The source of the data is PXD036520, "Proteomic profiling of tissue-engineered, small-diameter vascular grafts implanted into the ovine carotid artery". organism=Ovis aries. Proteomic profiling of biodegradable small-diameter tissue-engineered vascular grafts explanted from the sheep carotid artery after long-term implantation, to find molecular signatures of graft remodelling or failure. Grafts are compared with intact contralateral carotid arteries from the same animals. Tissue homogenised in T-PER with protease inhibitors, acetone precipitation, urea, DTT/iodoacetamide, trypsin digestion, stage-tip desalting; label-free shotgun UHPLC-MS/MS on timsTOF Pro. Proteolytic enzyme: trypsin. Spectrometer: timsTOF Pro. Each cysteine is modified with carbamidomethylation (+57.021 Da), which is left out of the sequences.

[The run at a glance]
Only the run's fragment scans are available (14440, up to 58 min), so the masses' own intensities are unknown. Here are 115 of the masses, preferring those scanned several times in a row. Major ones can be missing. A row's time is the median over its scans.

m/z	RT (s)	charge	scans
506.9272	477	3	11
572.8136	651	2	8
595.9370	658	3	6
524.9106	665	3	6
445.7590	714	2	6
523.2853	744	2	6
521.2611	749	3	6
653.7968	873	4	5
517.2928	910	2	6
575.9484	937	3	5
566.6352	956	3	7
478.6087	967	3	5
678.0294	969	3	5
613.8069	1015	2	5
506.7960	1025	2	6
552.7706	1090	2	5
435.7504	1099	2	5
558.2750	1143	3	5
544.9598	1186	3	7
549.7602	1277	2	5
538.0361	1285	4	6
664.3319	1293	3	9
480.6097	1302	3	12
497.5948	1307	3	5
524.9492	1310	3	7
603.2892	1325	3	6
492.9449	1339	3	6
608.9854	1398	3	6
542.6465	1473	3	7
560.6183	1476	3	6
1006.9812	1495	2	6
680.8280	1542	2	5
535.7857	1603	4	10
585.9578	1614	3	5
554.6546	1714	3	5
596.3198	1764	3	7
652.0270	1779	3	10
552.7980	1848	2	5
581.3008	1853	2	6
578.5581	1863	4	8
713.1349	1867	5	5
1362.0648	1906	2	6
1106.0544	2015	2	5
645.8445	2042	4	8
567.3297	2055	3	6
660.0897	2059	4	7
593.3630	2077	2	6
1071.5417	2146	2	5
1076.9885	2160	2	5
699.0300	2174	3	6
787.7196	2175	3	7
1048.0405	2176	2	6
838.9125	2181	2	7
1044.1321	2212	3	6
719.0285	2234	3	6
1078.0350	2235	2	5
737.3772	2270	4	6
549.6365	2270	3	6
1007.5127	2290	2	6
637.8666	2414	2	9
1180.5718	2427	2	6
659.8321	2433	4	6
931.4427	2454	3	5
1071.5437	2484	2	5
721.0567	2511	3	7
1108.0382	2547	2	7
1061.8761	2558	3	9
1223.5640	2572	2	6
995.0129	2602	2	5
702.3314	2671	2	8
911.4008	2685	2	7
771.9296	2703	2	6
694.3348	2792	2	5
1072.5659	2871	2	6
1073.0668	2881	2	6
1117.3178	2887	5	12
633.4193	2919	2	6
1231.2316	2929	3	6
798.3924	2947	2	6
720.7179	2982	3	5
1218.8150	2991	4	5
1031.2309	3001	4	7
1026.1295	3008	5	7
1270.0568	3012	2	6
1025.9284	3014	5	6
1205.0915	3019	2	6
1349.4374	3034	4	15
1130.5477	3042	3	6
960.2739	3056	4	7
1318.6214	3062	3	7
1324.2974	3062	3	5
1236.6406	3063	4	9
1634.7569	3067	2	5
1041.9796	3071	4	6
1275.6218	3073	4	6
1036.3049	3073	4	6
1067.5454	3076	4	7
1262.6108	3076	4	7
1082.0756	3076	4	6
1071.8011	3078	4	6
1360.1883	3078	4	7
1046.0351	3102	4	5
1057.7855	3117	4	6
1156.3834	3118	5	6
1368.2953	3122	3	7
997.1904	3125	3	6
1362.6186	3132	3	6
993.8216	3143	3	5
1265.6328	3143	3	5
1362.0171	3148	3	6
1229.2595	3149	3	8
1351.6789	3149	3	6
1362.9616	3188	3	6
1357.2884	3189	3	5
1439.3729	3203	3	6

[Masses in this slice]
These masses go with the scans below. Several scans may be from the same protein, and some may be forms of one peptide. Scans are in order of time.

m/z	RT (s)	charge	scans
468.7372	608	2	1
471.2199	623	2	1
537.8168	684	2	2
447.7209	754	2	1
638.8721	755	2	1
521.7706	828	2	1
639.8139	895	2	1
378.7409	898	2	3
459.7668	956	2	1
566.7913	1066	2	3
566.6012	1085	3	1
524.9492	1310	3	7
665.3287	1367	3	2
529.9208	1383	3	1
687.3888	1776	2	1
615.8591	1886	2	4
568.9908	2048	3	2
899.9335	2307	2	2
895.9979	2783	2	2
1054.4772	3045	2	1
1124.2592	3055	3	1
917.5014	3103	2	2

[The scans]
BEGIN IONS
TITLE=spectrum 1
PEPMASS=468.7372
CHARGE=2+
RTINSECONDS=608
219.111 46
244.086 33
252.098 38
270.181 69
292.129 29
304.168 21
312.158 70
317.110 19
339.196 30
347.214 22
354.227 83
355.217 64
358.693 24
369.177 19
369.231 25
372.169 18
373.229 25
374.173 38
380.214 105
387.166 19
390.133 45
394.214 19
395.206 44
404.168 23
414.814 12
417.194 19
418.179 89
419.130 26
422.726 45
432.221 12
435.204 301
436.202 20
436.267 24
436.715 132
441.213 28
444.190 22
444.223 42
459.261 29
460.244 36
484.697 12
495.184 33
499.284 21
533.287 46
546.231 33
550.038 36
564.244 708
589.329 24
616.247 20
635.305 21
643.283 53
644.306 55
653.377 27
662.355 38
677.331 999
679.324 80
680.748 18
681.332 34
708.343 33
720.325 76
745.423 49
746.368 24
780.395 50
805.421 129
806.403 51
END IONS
Best match: MKIEMER
P(correct): 0.99
Source protein: Hexokinase-2 (JEQ12_014131, A0A6P3YGR8)
Fragment matches: {"677.33": "y5+", "564.24": "y4+", "435.20": "y3+", "805.42": "y6+", "418.18": "y3-NH3+", "355.22": "b3-H2O+", "390.13": "int. EME", "374.17": "int. IEM", "546.23": "y4-H2O+", "373.23": "b3+", "394.21": "y6-H2O++", "417.19": "y3-H2O+"}

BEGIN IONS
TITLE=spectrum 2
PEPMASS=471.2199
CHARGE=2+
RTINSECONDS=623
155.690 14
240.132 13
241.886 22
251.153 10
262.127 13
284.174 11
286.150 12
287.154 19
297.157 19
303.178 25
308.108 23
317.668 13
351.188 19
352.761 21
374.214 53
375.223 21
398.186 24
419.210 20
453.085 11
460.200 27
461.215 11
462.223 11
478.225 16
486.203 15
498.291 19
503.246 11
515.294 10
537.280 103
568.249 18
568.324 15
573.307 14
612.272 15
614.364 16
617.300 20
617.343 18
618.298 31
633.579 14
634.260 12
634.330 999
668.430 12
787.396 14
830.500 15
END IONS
Best match: FCPYAQR
P(correct): 0.99
Source protein: Uncharacterized protein (LOC101115083, A0AC11BCS5)
Fragment matches: {"634.33": "y5+", "537.28": "y4+", "374.21": "y3+", "303.18": "y2+", "308.11": "b2+", "617.30": "y5-NH3+", "317.67": "y5++", "286.15": "y2-NH3+"}

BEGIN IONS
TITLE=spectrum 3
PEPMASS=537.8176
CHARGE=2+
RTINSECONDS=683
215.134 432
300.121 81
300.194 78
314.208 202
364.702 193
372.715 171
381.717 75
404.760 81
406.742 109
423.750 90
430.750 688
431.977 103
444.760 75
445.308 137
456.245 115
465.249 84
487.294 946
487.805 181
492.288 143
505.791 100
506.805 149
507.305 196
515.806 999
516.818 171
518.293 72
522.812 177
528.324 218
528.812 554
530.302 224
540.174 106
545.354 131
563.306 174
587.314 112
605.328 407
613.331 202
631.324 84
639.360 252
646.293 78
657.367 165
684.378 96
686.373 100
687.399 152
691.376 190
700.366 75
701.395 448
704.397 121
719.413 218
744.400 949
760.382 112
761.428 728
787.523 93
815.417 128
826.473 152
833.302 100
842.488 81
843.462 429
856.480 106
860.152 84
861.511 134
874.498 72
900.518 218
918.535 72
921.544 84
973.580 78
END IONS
Best match: TLVSETIRR
P(correct): 0.99
Source protein: Hydroxysteroid 17-beta dehydrogenase 14 (HSD17B14, A0AC11C305)
Fragment matches: {"744.40": "b7+", "487.29": "y8++", "761.43": "y6+", "430.75": "y7++", "528.81": "prec-H2O++", "843.46": "y7-NH3+", "528.32": "y4-NH3+", "900.52": "b8+", "314.21": "b3+", "657.37": "y5-NH3+", "545.35": "y4+", "631.32": "b6+", "842.49": "y7-H2O+", "300.19": "int. LVS", "973.58": "y8+"}

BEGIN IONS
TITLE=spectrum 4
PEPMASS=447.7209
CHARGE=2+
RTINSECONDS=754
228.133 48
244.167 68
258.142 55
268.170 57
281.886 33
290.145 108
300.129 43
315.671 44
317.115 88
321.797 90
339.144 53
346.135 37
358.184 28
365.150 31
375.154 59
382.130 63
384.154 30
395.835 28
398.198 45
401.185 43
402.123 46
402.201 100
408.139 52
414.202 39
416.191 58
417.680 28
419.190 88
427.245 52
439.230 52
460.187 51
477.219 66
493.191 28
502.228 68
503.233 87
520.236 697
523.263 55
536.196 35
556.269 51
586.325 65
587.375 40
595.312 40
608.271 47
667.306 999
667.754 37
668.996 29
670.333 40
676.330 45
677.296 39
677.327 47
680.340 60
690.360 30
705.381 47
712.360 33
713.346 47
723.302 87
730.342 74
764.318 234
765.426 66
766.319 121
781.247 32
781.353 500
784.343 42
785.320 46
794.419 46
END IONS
Best match: INFTEDR
P(correct): 0.99
Source protein: Glucose-6-phosphate isomerase (GPI, A0AC11BKA2)
Fragment matches: {"667.31": "y5+", "520.24": "y4+", "781.35": "y6+", "764.32": "y6-NH3+", "290.15": "y2+", "419.19": "y3+", "502.23": "y4-H2O+", "228.13": "b2+", "401.19": "y3-H2O+", "493.19": "int. FTED"}

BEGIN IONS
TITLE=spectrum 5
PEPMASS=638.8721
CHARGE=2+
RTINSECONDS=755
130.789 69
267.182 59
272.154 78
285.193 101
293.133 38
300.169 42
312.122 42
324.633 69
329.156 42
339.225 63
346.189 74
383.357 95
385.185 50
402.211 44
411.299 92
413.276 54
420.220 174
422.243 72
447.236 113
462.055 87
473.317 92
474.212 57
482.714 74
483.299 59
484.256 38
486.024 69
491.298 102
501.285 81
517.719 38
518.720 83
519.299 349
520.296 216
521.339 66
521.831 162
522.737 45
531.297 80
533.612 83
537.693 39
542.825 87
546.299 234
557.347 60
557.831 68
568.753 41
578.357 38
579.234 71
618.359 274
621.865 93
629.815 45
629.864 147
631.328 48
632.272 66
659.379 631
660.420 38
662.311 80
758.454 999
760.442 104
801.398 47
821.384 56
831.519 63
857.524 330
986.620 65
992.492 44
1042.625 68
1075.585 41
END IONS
Best match: YAGKVVIVTGGGR
P(correct): 0.99
Source protein: Hydroxysteroid 17-beta dehydrogenase 14 (HSD17B14, A0AC11C305)
Fragment matches: {"758.45": "y8+", "659.38": "y7+", "519.30": "b5+", "857.52": "y9+", "618.36": "b6+", "546.30": "y6+", "420.22": "b4+", "521.83": "y11++", "629.86": "prec-H2O++", "447.24": "y5+", "491.30": "a5+", "285.19": "int. GKV", "411.30": "int. VVIV", "501.29": "b5-H2O+", "346.19": "y4+", "1042.63": "y11+", "557.35": "y12++", "413.28": "int. VIVT", "402.21": "b4-H2O+", "329.16": "y4-NH3+"}

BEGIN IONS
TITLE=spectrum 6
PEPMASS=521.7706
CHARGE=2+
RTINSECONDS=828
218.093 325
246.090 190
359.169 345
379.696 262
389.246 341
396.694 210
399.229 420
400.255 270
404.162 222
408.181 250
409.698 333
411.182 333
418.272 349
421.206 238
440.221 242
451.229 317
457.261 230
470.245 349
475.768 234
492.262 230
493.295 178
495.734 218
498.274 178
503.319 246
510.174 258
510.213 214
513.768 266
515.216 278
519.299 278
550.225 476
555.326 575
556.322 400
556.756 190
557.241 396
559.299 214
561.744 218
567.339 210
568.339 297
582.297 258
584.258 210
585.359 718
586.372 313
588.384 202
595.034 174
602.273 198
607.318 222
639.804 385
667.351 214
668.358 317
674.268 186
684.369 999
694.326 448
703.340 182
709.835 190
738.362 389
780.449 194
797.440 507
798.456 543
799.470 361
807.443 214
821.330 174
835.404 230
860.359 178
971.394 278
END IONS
Best match: NMLEHLASK
P(correct): 0.99
Source protein: Glucosidase II alpha subunit (GANAB, A0AC11C942)
Fragment matches: {"684.37": "y6+", "555.33": "y5+", "797.44": "y7+", "399.23": "y7++", "738.36": "b6+", "418.27": "y4+", "359.17": "b3+", "218.09": "a2+", "451.23": "int. EHLA", "400.26": "y4-H2O+", "667.35": "y6-NH3+", "396.69": "b7-NH3++", "246.09": "b2+"}

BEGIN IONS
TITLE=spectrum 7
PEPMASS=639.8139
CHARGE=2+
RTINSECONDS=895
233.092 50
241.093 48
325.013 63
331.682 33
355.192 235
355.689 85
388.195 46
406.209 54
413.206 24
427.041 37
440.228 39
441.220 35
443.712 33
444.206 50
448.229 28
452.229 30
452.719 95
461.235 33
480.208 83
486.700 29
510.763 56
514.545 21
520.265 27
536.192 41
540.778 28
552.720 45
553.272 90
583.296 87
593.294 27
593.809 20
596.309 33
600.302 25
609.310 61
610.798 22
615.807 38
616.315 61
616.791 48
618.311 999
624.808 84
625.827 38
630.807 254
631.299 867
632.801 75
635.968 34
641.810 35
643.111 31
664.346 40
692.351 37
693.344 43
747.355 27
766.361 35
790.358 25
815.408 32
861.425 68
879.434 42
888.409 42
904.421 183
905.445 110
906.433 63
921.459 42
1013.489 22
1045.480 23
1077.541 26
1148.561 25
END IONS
Best match: no peptide assigned

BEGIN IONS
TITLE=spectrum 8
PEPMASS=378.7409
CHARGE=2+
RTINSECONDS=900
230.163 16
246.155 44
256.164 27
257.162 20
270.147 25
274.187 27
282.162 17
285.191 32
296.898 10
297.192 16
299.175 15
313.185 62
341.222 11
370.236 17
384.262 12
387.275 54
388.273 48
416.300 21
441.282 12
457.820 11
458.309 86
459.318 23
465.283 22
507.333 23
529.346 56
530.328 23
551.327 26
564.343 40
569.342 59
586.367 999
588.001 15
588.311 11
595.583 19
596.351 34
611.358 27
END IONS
Best match: GIGAAIVR
P(correct): 0.99
Source protein: Hydroxysteroid 17-beta dehydrogenase 14 (HSD17B14, A0AC11C305)
Fragment matches: {"586.37": "y6+", "458.31": "y4+", "313.19": "int. IGAA", "569.34": "y6-NH3+", "529.35": "y5+", "387.28": "y3+", "256.16": "int. AAI", "274.19": "y2+", "465.28": "b6-H2O+", "257.16": "y2-NH3+", "299.18": "b4+", "441.28": "y4-NH3+"}

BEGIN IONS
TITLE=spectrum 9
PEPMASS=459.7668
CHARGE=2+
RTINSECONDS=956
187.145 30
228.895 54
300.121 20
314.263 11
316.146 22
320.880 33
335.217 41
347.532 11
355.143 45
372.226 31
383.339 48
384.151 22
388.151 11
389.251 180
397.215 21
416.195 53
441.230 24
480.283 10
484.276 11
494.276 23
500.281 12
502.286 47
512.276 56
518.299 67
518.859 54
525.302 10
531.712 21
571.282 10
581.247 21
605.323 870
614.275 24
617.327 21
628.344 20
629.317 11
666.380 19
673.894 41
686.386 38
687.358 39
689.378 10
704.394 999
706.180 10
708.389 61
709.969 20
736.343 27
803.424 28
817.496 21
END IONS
Best match: TLVSETIR
P(correct): 0.99
Source protein: Hydroxysteroid 17-beta dehydrogenase 14 (HSD17B14, A0AC11C305)
Fragment matches: {"704.39": "y6+", "605.32": "y5+", "389.25": "y3+", "518.30": "y4+", "512.28": "b5-H2O+", "687.36": "y6-NH3+", "686.39": "y6-H2O+", "372.23": "y3-NH3+", "187.15": "a2+", "500.28": "y4-H2O+"}

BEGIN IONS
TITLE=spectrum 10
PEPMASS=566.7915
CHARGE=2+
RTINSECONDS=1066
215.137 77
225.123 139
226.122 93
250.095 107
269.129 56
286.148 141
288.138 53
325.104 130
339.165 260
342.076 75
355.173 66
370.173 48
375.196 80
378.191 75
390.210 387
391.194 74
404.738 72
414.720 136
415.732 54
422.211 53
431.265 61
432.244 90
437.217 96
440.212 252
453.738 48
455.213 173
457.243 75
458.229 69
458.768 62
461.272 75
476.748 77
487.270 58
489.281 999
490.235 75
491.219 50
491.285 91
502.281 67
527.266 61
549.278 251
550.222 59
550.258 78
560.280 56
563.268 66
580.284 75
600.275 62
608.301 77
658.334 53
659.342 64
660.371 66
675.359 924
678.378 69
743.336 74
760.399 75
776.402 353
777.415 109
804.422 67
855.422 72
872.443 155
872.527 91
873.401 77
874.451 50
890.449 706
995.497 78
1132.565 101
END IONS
Best match: EINTWVSQR
P(correct): 0.99
Source protein: Monoglyceride lipase (JEQ12_008628, A0A835ZXN7)
Fragment matches: {"489.28": "y4+", "675.36": "y5+", "890.45": "y7+", "390.21": "y3+", "776.40": "y6+", "339.17": "b3-H2O+", "440.21": "b4-H2O+", "872.44": "y7-H2O+", "286.15": "y2-NH3+", "225.12": "b2-H2O+", "437.22": "y7-NH3++", "215.14": "a2+", "458.23": "b4+", "658.33": "y5-NH3+"}

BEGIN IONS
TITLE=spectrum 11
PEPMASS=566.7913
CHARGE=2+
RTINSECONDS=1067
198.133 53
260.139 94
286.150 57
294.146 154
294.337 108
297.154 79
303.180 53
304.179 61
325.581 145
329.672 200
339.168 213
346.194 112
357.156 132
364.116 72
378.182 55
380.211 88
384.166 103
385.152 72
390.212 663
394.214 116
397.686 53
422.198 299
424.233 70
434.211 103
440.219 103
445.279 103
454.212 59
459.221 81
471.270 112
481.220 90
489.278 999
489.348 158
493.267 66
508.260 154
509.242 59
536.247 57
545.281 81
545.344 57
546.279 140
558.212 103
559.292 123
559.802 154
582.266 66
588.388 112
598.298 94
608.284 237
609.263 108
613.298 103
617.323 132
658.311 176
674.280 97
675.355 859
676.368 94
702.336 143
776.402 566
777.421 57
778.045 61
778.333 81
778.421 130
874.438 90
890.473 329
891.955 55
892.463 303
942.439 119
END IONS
Same precursor as scan 10 and at about the same time. Shared peaks include that scan's y3+, y4+, y5+ and y6+.
Best match: EINTWVSQR
P(correct): 0.99
Source protein: Monoglyceride lipase (JEQ12_008628, A0A835ZXN7)
Fragment matches: {"489.28": "y4+", "675.36": "y5+", "390.21": "y3+", "776.40": "y6+", "339.17": "b3-H2O+", "329.67": "y5-NH3++", "471.27": "y4-H2O+", "440.22": "b4-H2O+", "493.27": "y8-H2O++", "286.15": "y2-NH3+", "303.18": "y2+"}

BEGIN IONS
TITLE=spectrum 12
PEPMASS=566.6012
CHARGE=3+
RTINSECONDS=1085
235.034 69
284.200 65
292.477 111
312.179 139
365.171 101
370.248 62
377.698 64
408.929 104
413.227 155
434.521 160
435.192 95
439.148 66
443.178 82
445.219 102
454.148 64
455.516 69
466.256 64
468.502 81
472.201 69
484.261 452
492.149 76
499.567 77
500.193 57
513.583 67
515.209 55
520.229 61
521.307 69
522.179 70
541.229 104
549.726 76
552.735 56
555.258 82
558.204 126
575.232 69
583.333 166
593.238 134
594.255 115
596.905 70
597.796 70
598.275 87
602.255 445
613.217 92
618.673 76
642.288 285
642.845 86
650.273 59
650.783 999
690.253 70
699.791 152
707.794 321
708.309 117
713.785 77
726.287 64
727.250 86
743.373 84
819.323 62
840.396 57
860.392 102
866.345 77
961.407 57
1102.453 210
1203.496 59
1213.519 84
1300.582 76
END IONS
Best match: LGLNPTDEDCVATHR
P(correct): 0.99
Source protein: Hexokinase-2 (JEQ12_014131, A0A6P3YGR8)
Fragment matches: {"650.78": "y11++", "484.26": "y4+", "602.26": "y10++", "707.79": "y12++", "1102.45": "y9+", "583.33": "y5+", "413.23": "y3+", "312.18": "y2+", "558.20": "int. PTDED", "743.37": "y6+", "443.18": "int. PTDE", "1300.58": "y11+", "284.20": "b3+", "466.26": "y4-H2O+", "1203.50": "y10+", "840.40": "b8+"}

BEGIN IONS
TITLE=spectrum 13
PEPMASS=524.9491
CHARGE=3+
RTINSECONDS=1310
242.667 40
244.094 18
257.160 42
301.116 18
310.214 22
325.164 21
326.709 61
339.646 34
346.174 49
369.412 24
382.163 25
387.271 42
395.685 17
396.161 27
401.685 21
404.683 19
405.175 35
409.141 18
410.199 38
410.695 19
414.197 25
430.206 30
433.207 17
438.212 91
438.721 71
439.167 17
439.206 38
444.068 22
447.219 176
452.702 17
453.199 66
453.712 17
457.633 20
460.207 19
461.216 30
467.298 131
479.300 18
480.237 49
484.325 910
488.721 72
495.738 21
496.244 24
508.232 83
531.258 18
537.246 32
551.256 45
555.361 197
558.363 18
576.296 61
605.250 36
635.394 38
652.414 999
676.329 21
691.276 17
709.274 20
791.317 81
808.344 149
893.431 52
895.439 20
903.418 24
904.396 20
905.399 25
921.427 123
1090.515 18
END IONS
Best match: unidentified

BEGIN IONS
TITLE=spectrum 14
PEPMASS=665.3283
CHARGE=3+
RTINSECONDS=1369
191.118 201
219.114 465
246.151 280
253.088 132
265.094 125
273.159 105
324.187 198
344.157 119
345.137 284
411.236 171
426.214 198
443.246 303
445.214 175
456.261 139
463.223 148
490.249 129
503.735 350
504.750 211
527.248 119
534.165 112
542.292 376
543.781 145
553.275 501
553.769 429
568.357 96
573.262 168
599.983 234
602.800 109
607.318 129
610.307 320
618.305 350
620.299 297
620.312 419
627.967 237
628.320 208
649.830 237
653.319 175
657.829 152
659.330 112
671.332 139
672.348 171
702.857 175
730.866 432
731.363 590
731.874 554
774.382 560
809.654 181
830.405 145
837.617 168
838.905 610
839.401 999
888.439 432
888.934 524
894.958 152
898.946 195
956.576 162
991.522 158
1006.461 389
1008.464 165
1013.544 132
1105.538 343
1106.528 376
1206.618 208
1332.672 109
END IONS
Best match: AFVESGAQVVICDKDEAR
P(correct): 0.99
Source protein: Hydroxysteroid 17-beta dehydrogenase 14 (HSD17B14, A0AC11C305)
Fragment matches: {"839.40": "y15++ M+1", "838.91": "y15++", "731.36": "y13++ M+1", "774.38": "y14++", "888.93": "y16++ M+1", "553.28": "y9++", "219.11": "b2+", "730.87": "y13++", "888.44": "y16++", "1006.46": "y8+", "503.74": "y8++", "1105.54": "y9+", "191.12": "a2+", "573.26": "b6-H2O+", "657.83": "y11-H2O++", "463.22": "int. FVES", "830.41": "y15-NH3++", "344.16": "int. SGAQ", "659.33": "prec-H2O+++", "602.80": "y10++", "1332.67": "y11+"}

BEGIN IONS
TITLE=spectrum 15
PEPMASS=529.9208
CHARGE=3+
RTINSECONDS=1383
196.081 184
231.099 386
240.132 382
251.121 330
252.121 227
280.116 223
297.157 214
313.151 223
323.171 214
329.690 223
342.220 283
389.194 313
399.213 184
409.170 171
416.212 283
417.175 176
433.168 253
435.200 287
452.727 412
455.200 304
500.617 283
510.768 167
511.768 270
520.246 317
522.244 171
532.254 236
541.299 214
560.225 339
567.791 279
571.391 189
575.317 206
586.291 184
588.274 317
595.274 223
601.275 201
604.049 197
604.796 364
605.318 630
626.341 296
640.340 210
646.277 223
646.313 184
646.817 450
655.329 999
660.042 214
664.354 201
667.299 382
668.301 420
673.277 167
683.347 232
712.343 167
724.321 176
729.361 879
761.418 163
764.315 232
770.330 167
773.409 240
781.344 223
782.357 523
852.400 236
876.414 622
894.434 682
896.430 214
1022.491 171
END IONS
Against scan 4, this peptide measures about 693.31 Da heavier. Shared peaks include scan 4's y4+, y5+ and y6+.
Best match: MFTGEKINFTEDR
P(correct): 0.99
Source protein: Glucose-6-phosphate isomerase (GPI, A0AC11BKA2)
Fragment matches: {"655.33": "y11++", "894.43": "y7+", "876.41": "y7-H2O+", "646.82": "y11-NH3++", "667.30": "y5+", "604.80": "y10++", "251.12": "a2+", "520.25": "y4+", "416.21": "int. TGEK", "511.77": "y8++", "764.32": "y6-NH3+", "781.34": "y6+", "646.31": "y11-H2O++"}

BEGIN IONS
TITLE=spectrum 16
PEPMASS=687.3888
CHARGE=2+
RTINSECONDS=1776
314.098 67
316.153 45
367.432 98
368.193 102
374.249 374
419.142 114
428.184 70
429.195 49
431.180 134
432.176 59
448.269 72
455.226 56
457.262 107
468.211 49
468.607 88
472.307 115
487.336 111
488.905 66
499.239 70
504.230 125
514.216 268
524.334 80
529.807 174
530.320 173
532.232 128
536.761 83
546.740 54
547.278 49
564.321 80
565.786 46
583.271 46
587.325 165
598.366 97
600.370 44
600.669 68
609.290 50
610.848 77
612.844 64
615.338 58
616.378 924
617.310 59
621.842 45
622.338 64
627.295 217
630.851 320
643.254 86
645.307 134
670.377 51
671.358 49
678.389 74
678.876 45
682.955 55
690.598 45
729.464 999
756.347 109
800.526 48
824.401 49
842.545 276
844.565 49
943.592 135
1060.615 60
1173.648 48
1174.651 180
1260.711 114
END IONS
Best match: LSDDTLLEIAKR
P(correct): 0.99
Source protein: Hexokinase-2 (JEQ12_014131, A0A6P3YGR8)
Fragment matches: {"729.46": "y6+", "616.38": "y5+", "374.25": "y3+", "630.85": "y11++", "842.55": "y7+", "514.22": "b5-H2O+", "627.30": "b6-H2O+", "529.81": "y9++", "587.33": "y10++", "943.59": "y8+", "431.18": "b4+", "645.31": "b6+", "532.23": "b5+", "504.23": "a5+", "472.31": "y8++", "419.14": "int. SDDT", "487.34": "y4+", "598.37": "y5-H2O+", "678.39": "prec-H2O++", "622.34": "y11-NH3++", "617.31": "a6+", "1173.65": "y10+", "316.15": "b3+", "621.84": "y11-H2O++", "678.88": "prec-NH3++"}

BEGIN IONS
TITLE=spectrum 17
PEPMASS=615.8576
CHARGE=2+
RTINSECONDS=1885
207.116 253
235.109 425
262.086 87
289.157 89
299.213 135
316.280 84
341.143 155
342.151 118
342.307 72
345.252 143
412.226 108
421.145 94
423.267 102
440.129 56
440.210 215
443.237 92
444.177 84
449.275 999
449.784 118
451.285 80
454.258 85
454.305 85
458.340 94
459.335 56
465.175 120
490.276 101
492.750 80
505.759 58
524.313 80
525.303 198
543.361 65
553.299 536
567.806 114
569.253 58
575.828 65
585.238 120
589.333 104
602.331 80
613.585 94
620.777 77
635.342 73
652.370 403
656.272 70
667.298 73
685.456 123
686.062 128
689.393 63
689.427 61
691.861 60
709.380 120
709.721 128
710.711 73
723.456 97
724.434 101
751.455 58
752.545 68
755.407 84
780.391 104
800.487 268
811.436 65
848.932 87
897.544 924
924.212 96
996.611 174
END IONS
Best match: YAVPDQVLVVK
P(correct): 0.99
Source protein: Acyl-CoA synthetase short chain family member 1 (ACSS1, A0AC11B6U5)
Fragment matches: {"449.28": "y8++", "897.54": "y8+", "553.30": "int. PDQVL", "235.11": "b2+", "652.37": "int. PDQVLV", "800.49": "y7+", "207.12": "a2+", "996.61": "y9+", "345.25": "y3+", "685.46": "y6+", "458.34": "y4+"}

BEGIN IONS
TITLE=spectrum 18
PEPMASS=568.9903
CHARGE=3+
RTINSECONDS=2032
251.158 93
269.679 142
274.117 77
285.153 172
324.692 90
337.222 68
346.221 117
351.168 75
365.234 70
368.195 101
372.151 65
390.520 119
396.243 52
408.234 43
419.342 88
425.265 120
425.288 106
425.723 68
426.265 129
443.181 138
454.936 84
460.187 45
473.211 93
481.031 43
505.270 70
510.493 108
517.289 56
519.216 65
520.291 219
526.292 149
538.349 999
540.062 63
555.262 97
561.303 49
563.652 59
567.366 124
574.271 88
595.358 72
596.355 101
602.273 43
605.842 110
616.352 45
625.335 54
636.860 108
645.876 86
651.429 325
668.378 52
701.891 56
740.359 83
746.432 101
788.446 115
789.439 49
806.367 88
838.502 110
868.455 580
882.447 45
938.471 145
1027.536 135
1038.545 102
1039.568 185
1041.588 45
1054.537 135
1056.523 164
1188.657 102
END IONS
Best match: KPGVNVASDWIIHLR
P(correct): 0.90
Source protein: Glucosidase II alpha subunit (GANAB, A0AC11C942)
Fragment matches: {"538.35": "y4+", "868.46": "b9+", "651.43": "y5+", "520.29": "y8++", "1039.57": "y8+", "526.29": "y14+++", "269.68": "y4++", "1054.54": "b10+", "567.37": "a6+", "425.27": "y3+", "368.20": "int. PGVN", "324.69": "b7-H2O++", "595.36": "b6+", "425.72": "b9-H2O++", "460.19": "int. ASDW", "408.23": "y3-NH3+"}

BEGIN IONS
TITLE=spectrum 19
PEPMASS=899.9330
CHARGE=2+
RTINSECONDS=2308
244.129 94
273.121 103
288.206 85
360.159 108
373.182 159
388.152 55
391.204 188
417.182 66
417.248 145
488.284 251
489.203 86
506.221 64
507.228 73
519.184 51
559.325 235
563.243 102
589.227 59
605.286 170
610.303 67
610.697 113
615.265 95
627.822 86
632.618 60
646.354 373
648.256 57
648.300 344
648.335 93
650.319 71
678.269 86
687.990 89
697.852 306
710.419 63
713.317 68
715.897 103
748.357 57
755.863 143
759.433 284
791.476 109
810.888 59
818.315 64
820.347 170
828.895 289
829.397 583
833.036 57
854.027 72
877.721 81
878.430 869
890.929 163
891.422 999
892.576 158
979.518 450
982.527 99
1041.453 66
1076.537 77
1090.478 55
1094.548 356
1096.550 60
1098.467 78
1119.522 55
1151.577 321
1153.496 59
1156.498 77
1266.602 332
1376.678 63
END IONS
Best match: unidentified

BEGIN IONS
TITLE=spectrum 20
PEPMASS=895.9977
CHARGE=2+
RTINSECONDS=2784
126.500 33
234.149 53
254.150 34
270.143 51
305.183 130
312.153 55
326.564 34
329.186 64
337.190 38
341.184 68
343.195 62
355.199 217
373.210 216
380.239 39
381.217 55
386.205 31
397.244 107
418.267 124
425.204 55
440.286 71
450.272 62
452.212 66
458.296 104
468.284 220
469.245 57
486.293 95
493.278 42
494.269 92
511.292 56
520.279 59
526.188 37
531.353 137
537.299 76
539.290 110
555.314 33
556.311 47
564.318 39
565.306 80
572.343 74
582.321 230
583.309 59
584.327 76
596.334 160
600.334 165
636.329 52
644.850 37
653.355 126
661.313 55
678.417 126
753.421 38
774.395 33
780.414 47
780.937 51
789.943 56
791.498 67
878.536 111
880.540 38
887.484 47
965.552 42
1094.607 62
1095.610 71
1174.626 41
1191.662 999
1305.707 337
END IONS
Best match: TLASLNPESSLFIIASK
P(correct): 0.99
Source protein: Glucose-6-phosphate isomerase (GPI, A0AC11BKA2)
Fragment matches: {"1191.66": "y11+", "1305.71": "y12+", "582.32": "b6-H2O+", "468.28": "b5-H2O+", "355.20": "b4-H2O+", "373.21": "b4+", "600.33": "b6+", "596.33": "y11++", "531.35": "y5+", "305.18": "y3+", "678.42": "y6+", "653.36": "y12++", "418.27": "y4+", "878.54": "y8+", "539.29": "y10-NH3++", "458.30": "a5+", "486.29": "b5+", "572.34": "a6+", "1095.61": "y10+ M+1", "791.50": "y7+", "1094.61": "y10+", "583.31": "b6-NH3+", "234.15": "y2+", "887.48": "prec-NH3++", "780.41": "y15-NH3++", "965.55": "y9+", "1174.63": "y11-NH3+", "753.42": "y14++", "644.85": "y12-NH3++", "386.21": "int. ASLN"}

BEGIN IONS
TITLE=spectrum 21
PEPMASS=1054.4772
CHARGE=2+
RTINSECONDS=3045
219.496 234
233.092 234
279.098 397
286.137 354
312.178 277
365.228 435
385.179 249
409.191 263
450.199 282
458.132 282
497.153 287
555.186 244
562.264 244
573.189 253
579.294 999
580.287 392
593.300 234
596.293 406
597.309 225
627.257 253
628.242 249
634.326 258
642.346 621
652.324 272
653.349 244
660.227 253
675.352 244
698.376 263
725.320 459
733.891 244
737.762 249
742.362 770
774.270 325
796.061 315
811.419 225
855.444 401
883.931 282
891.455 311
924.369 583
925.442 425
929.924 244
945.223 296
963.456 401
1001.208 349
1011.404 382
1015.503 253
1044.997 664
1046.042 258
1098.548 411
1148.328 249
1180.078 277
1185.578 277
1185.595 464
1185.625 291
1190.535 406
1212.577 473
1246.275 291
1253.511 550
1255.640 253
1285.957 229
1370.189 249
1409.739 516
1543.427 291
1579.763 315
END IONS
Best match: GFFNLYLQNSPEACDYGL
P(correct): 0.90
Source protein: Uncharacterized protein (LOC101115083, A0AC11BCS5)
Fragment matches: {"579.29": "b5+", "742.36": "b6+", "924.37": "y8+", "1253.51": "y11+", "725.32": "b6-NH3+", "855.44": "b7+", "1011.40": "y9+", "562.26": "b5-NH3+"}

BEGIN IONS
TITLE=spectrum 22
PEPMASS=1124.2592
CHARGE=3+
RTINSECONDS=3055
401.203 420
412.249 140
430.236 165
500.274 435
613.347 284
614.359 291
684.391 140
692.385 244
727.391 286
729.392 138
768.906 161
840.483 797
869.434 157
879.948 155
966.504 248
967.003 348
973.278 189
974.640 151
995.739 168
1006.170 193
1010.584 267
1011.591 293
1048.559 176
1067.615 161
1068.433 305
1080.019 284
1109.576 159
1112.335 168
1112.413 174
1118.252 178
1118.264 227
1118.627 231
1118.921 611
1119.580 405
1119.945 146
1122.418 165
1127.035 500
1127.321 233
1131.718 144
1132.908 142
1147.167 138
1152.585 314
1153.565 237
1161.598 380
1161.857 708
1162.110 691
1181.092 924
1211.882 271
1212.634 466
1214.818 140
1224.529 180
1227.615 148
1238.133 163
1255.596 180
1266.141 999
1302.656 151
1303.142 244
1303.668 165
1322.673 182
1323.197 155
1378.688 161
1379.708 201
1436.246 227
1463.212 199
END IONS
Best match: AITDVINIGIGGSDLGPLMVTEALKPYSSEGPR
P(correct): 0.90
Source protein: Glucose-6-phosphate isomerase (GPI, A0AC11BKA2)
Fragment matches: {"1266.14": "y25++", "1181.09": "y23++", "840.48": "b8+", "500.27": "b5+", "401.20": "b4+", "967.00": "y18++ M+1", "1152.59": "y22++", "1011.59": "b10+ M+1", "727.39": "b7+", "613.35": "b6+", "1010.58": "b10+", "966.50": "y18++", "1436.25": "y28++", "1379.71": "y27++", "1322.67": "y26++", "1118.25": "prec-H2O+++", "1067.62": "b11+"}

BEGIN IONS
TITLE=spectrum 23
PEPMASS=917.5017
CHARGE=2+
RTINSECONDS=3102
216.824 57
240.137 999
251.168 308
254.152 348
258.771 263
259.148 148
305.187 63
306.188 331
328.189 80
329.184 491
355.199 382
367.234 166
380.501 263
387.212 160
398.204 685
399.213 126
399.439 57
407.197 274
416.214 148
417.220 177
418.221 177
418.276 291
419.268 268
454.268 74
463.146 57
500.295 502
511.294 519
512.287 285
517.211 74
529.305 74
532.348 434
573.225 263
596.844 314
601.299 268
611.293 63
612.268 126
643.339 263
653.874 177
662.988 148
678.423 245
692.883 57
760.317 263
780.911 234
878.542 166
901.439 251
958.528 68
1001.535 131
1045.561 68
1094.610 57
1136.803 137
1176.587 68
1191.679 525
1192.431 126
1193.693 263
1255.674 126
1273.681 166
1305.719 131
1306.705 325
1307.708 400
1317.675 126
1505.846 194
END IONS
Compared with scan 20, this peptide measures about 43.01 Da heavier. Recurring here: that scan's y3+, y4+, y6+, y8+, y10+, y11+ and y12+. Shifted by that mass: scan 20's b4+ to 416.21, b5+ to 529.31, b6+ to 643.34.
Best match: (carb)-TLASLNPESSLFIIASK
P(correct): 0.90
Source protein: Glucose-6-phosphate isomerase (GPI, A0AC11BKA2)
Fragment matches: {"240.14": "b2-H2O+", "398.20": "b4-H2O+", "1191.68": "y11+", "511.29": "b5-H2O+", "329.18": "b3+", "418.28": "y4+", "643.34": "b6+", "678.42": "y6+", "1505.85": "y14+", "878.54": "y8+", "416.21": "b4+", "1305.72": "y12+", "529.31": "b5+", "305.19": "y3+", "1094.61": "y10+"}

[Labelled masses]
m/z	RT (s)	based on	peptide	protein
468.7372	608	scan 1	MKIEMER	Hexokinase-2 (A0A6P3YGR8)
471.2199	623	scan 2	FCPYAQR	Uncharacterized protein (A0AC11BCS5)
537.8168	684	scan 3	TLVSETIRR	HSD17B14
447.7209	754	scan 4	INFTEDR	GPI
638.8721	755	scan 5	YAGKVVIVTGGGR	HSD17B14
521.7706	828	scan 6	NMLEHLASK	GANAB
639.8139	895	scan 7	not assigned	-
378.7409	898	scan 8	GIGAAIVR	HSD17B14
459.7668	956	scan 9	TLVSETIR	HSD17B14
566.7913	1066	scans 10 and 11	EINTWVSQR	Monoglyceride lipase (A0A835ZXN7)
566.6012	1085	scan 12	LGLNPTDEDCVATHR	Hexokinase-2 (A0A6P3YGR8)
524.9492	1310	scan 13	not assigned	-
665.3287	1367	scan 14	AFVESGAQVVICDKDEAR	HSD17B14
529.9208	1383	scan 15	MFTGEKINFTEDR	GPI
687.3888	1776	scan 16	LSDDTLLEIAKR	Hexokinase-2 (A0A6P3YGR8)
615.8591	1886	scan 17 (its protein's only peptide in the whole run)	YAVPDQVLVVK	ACSS1 (rests on one peptide)
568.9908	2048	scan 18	KPGVNVASDWIIHLR	GANAB
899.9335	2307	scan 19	not assigned	-
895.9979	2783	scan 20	TLASLNPESSLFIIASK	GPI
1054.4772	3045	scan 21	GFFNLYLQNSPEACDYGL	Uncharacterized protein (A0AC11BCS5)
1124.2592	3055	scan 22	AITDVINIGIGGSDLGPLMVTEALKPYSSEGPR	GPI
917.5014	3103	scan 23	(carb)-TLASLNPESSLFIIASK	GPI

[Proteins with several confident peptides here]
- Scans 1, 12 and 16: 3 peptides of Hexokinase-2 (JEQ12_014131, A0A6P3YGR8). These scans cover residues 31-42, 359-373 and 491-497 of its 917 residues.
- Scans 2 and 21: 2 peptides of Uncharacterized protein (LOC101115083, A0AC11BCS5). These scans cover residues 31-37 and 224-241 of its 241 residues.
- Scans 3, 5, 8, 9 and 14: 5 peptides of Hydroxysteroid 17-beta dehydrogenase 14 (HSD17B14, A0AC11C305). These scans cover residues 7-45 and 71-79 of its 270 residues.
- Scans 4, 15, 20, 22 and 23: 4 peptides of Glucose-6-phosphate isomerase (GPI, A0AC11BKA2). These scans cover residues 92-104, 156-188 and 203-219 of its 565 residues.
- Scans 6 and 18: 2 peptides of Glucosidase II alpha subunit (GANAB, A0AC11C942). These scans cover residues 473-481 and 952-966 of its 966 residues.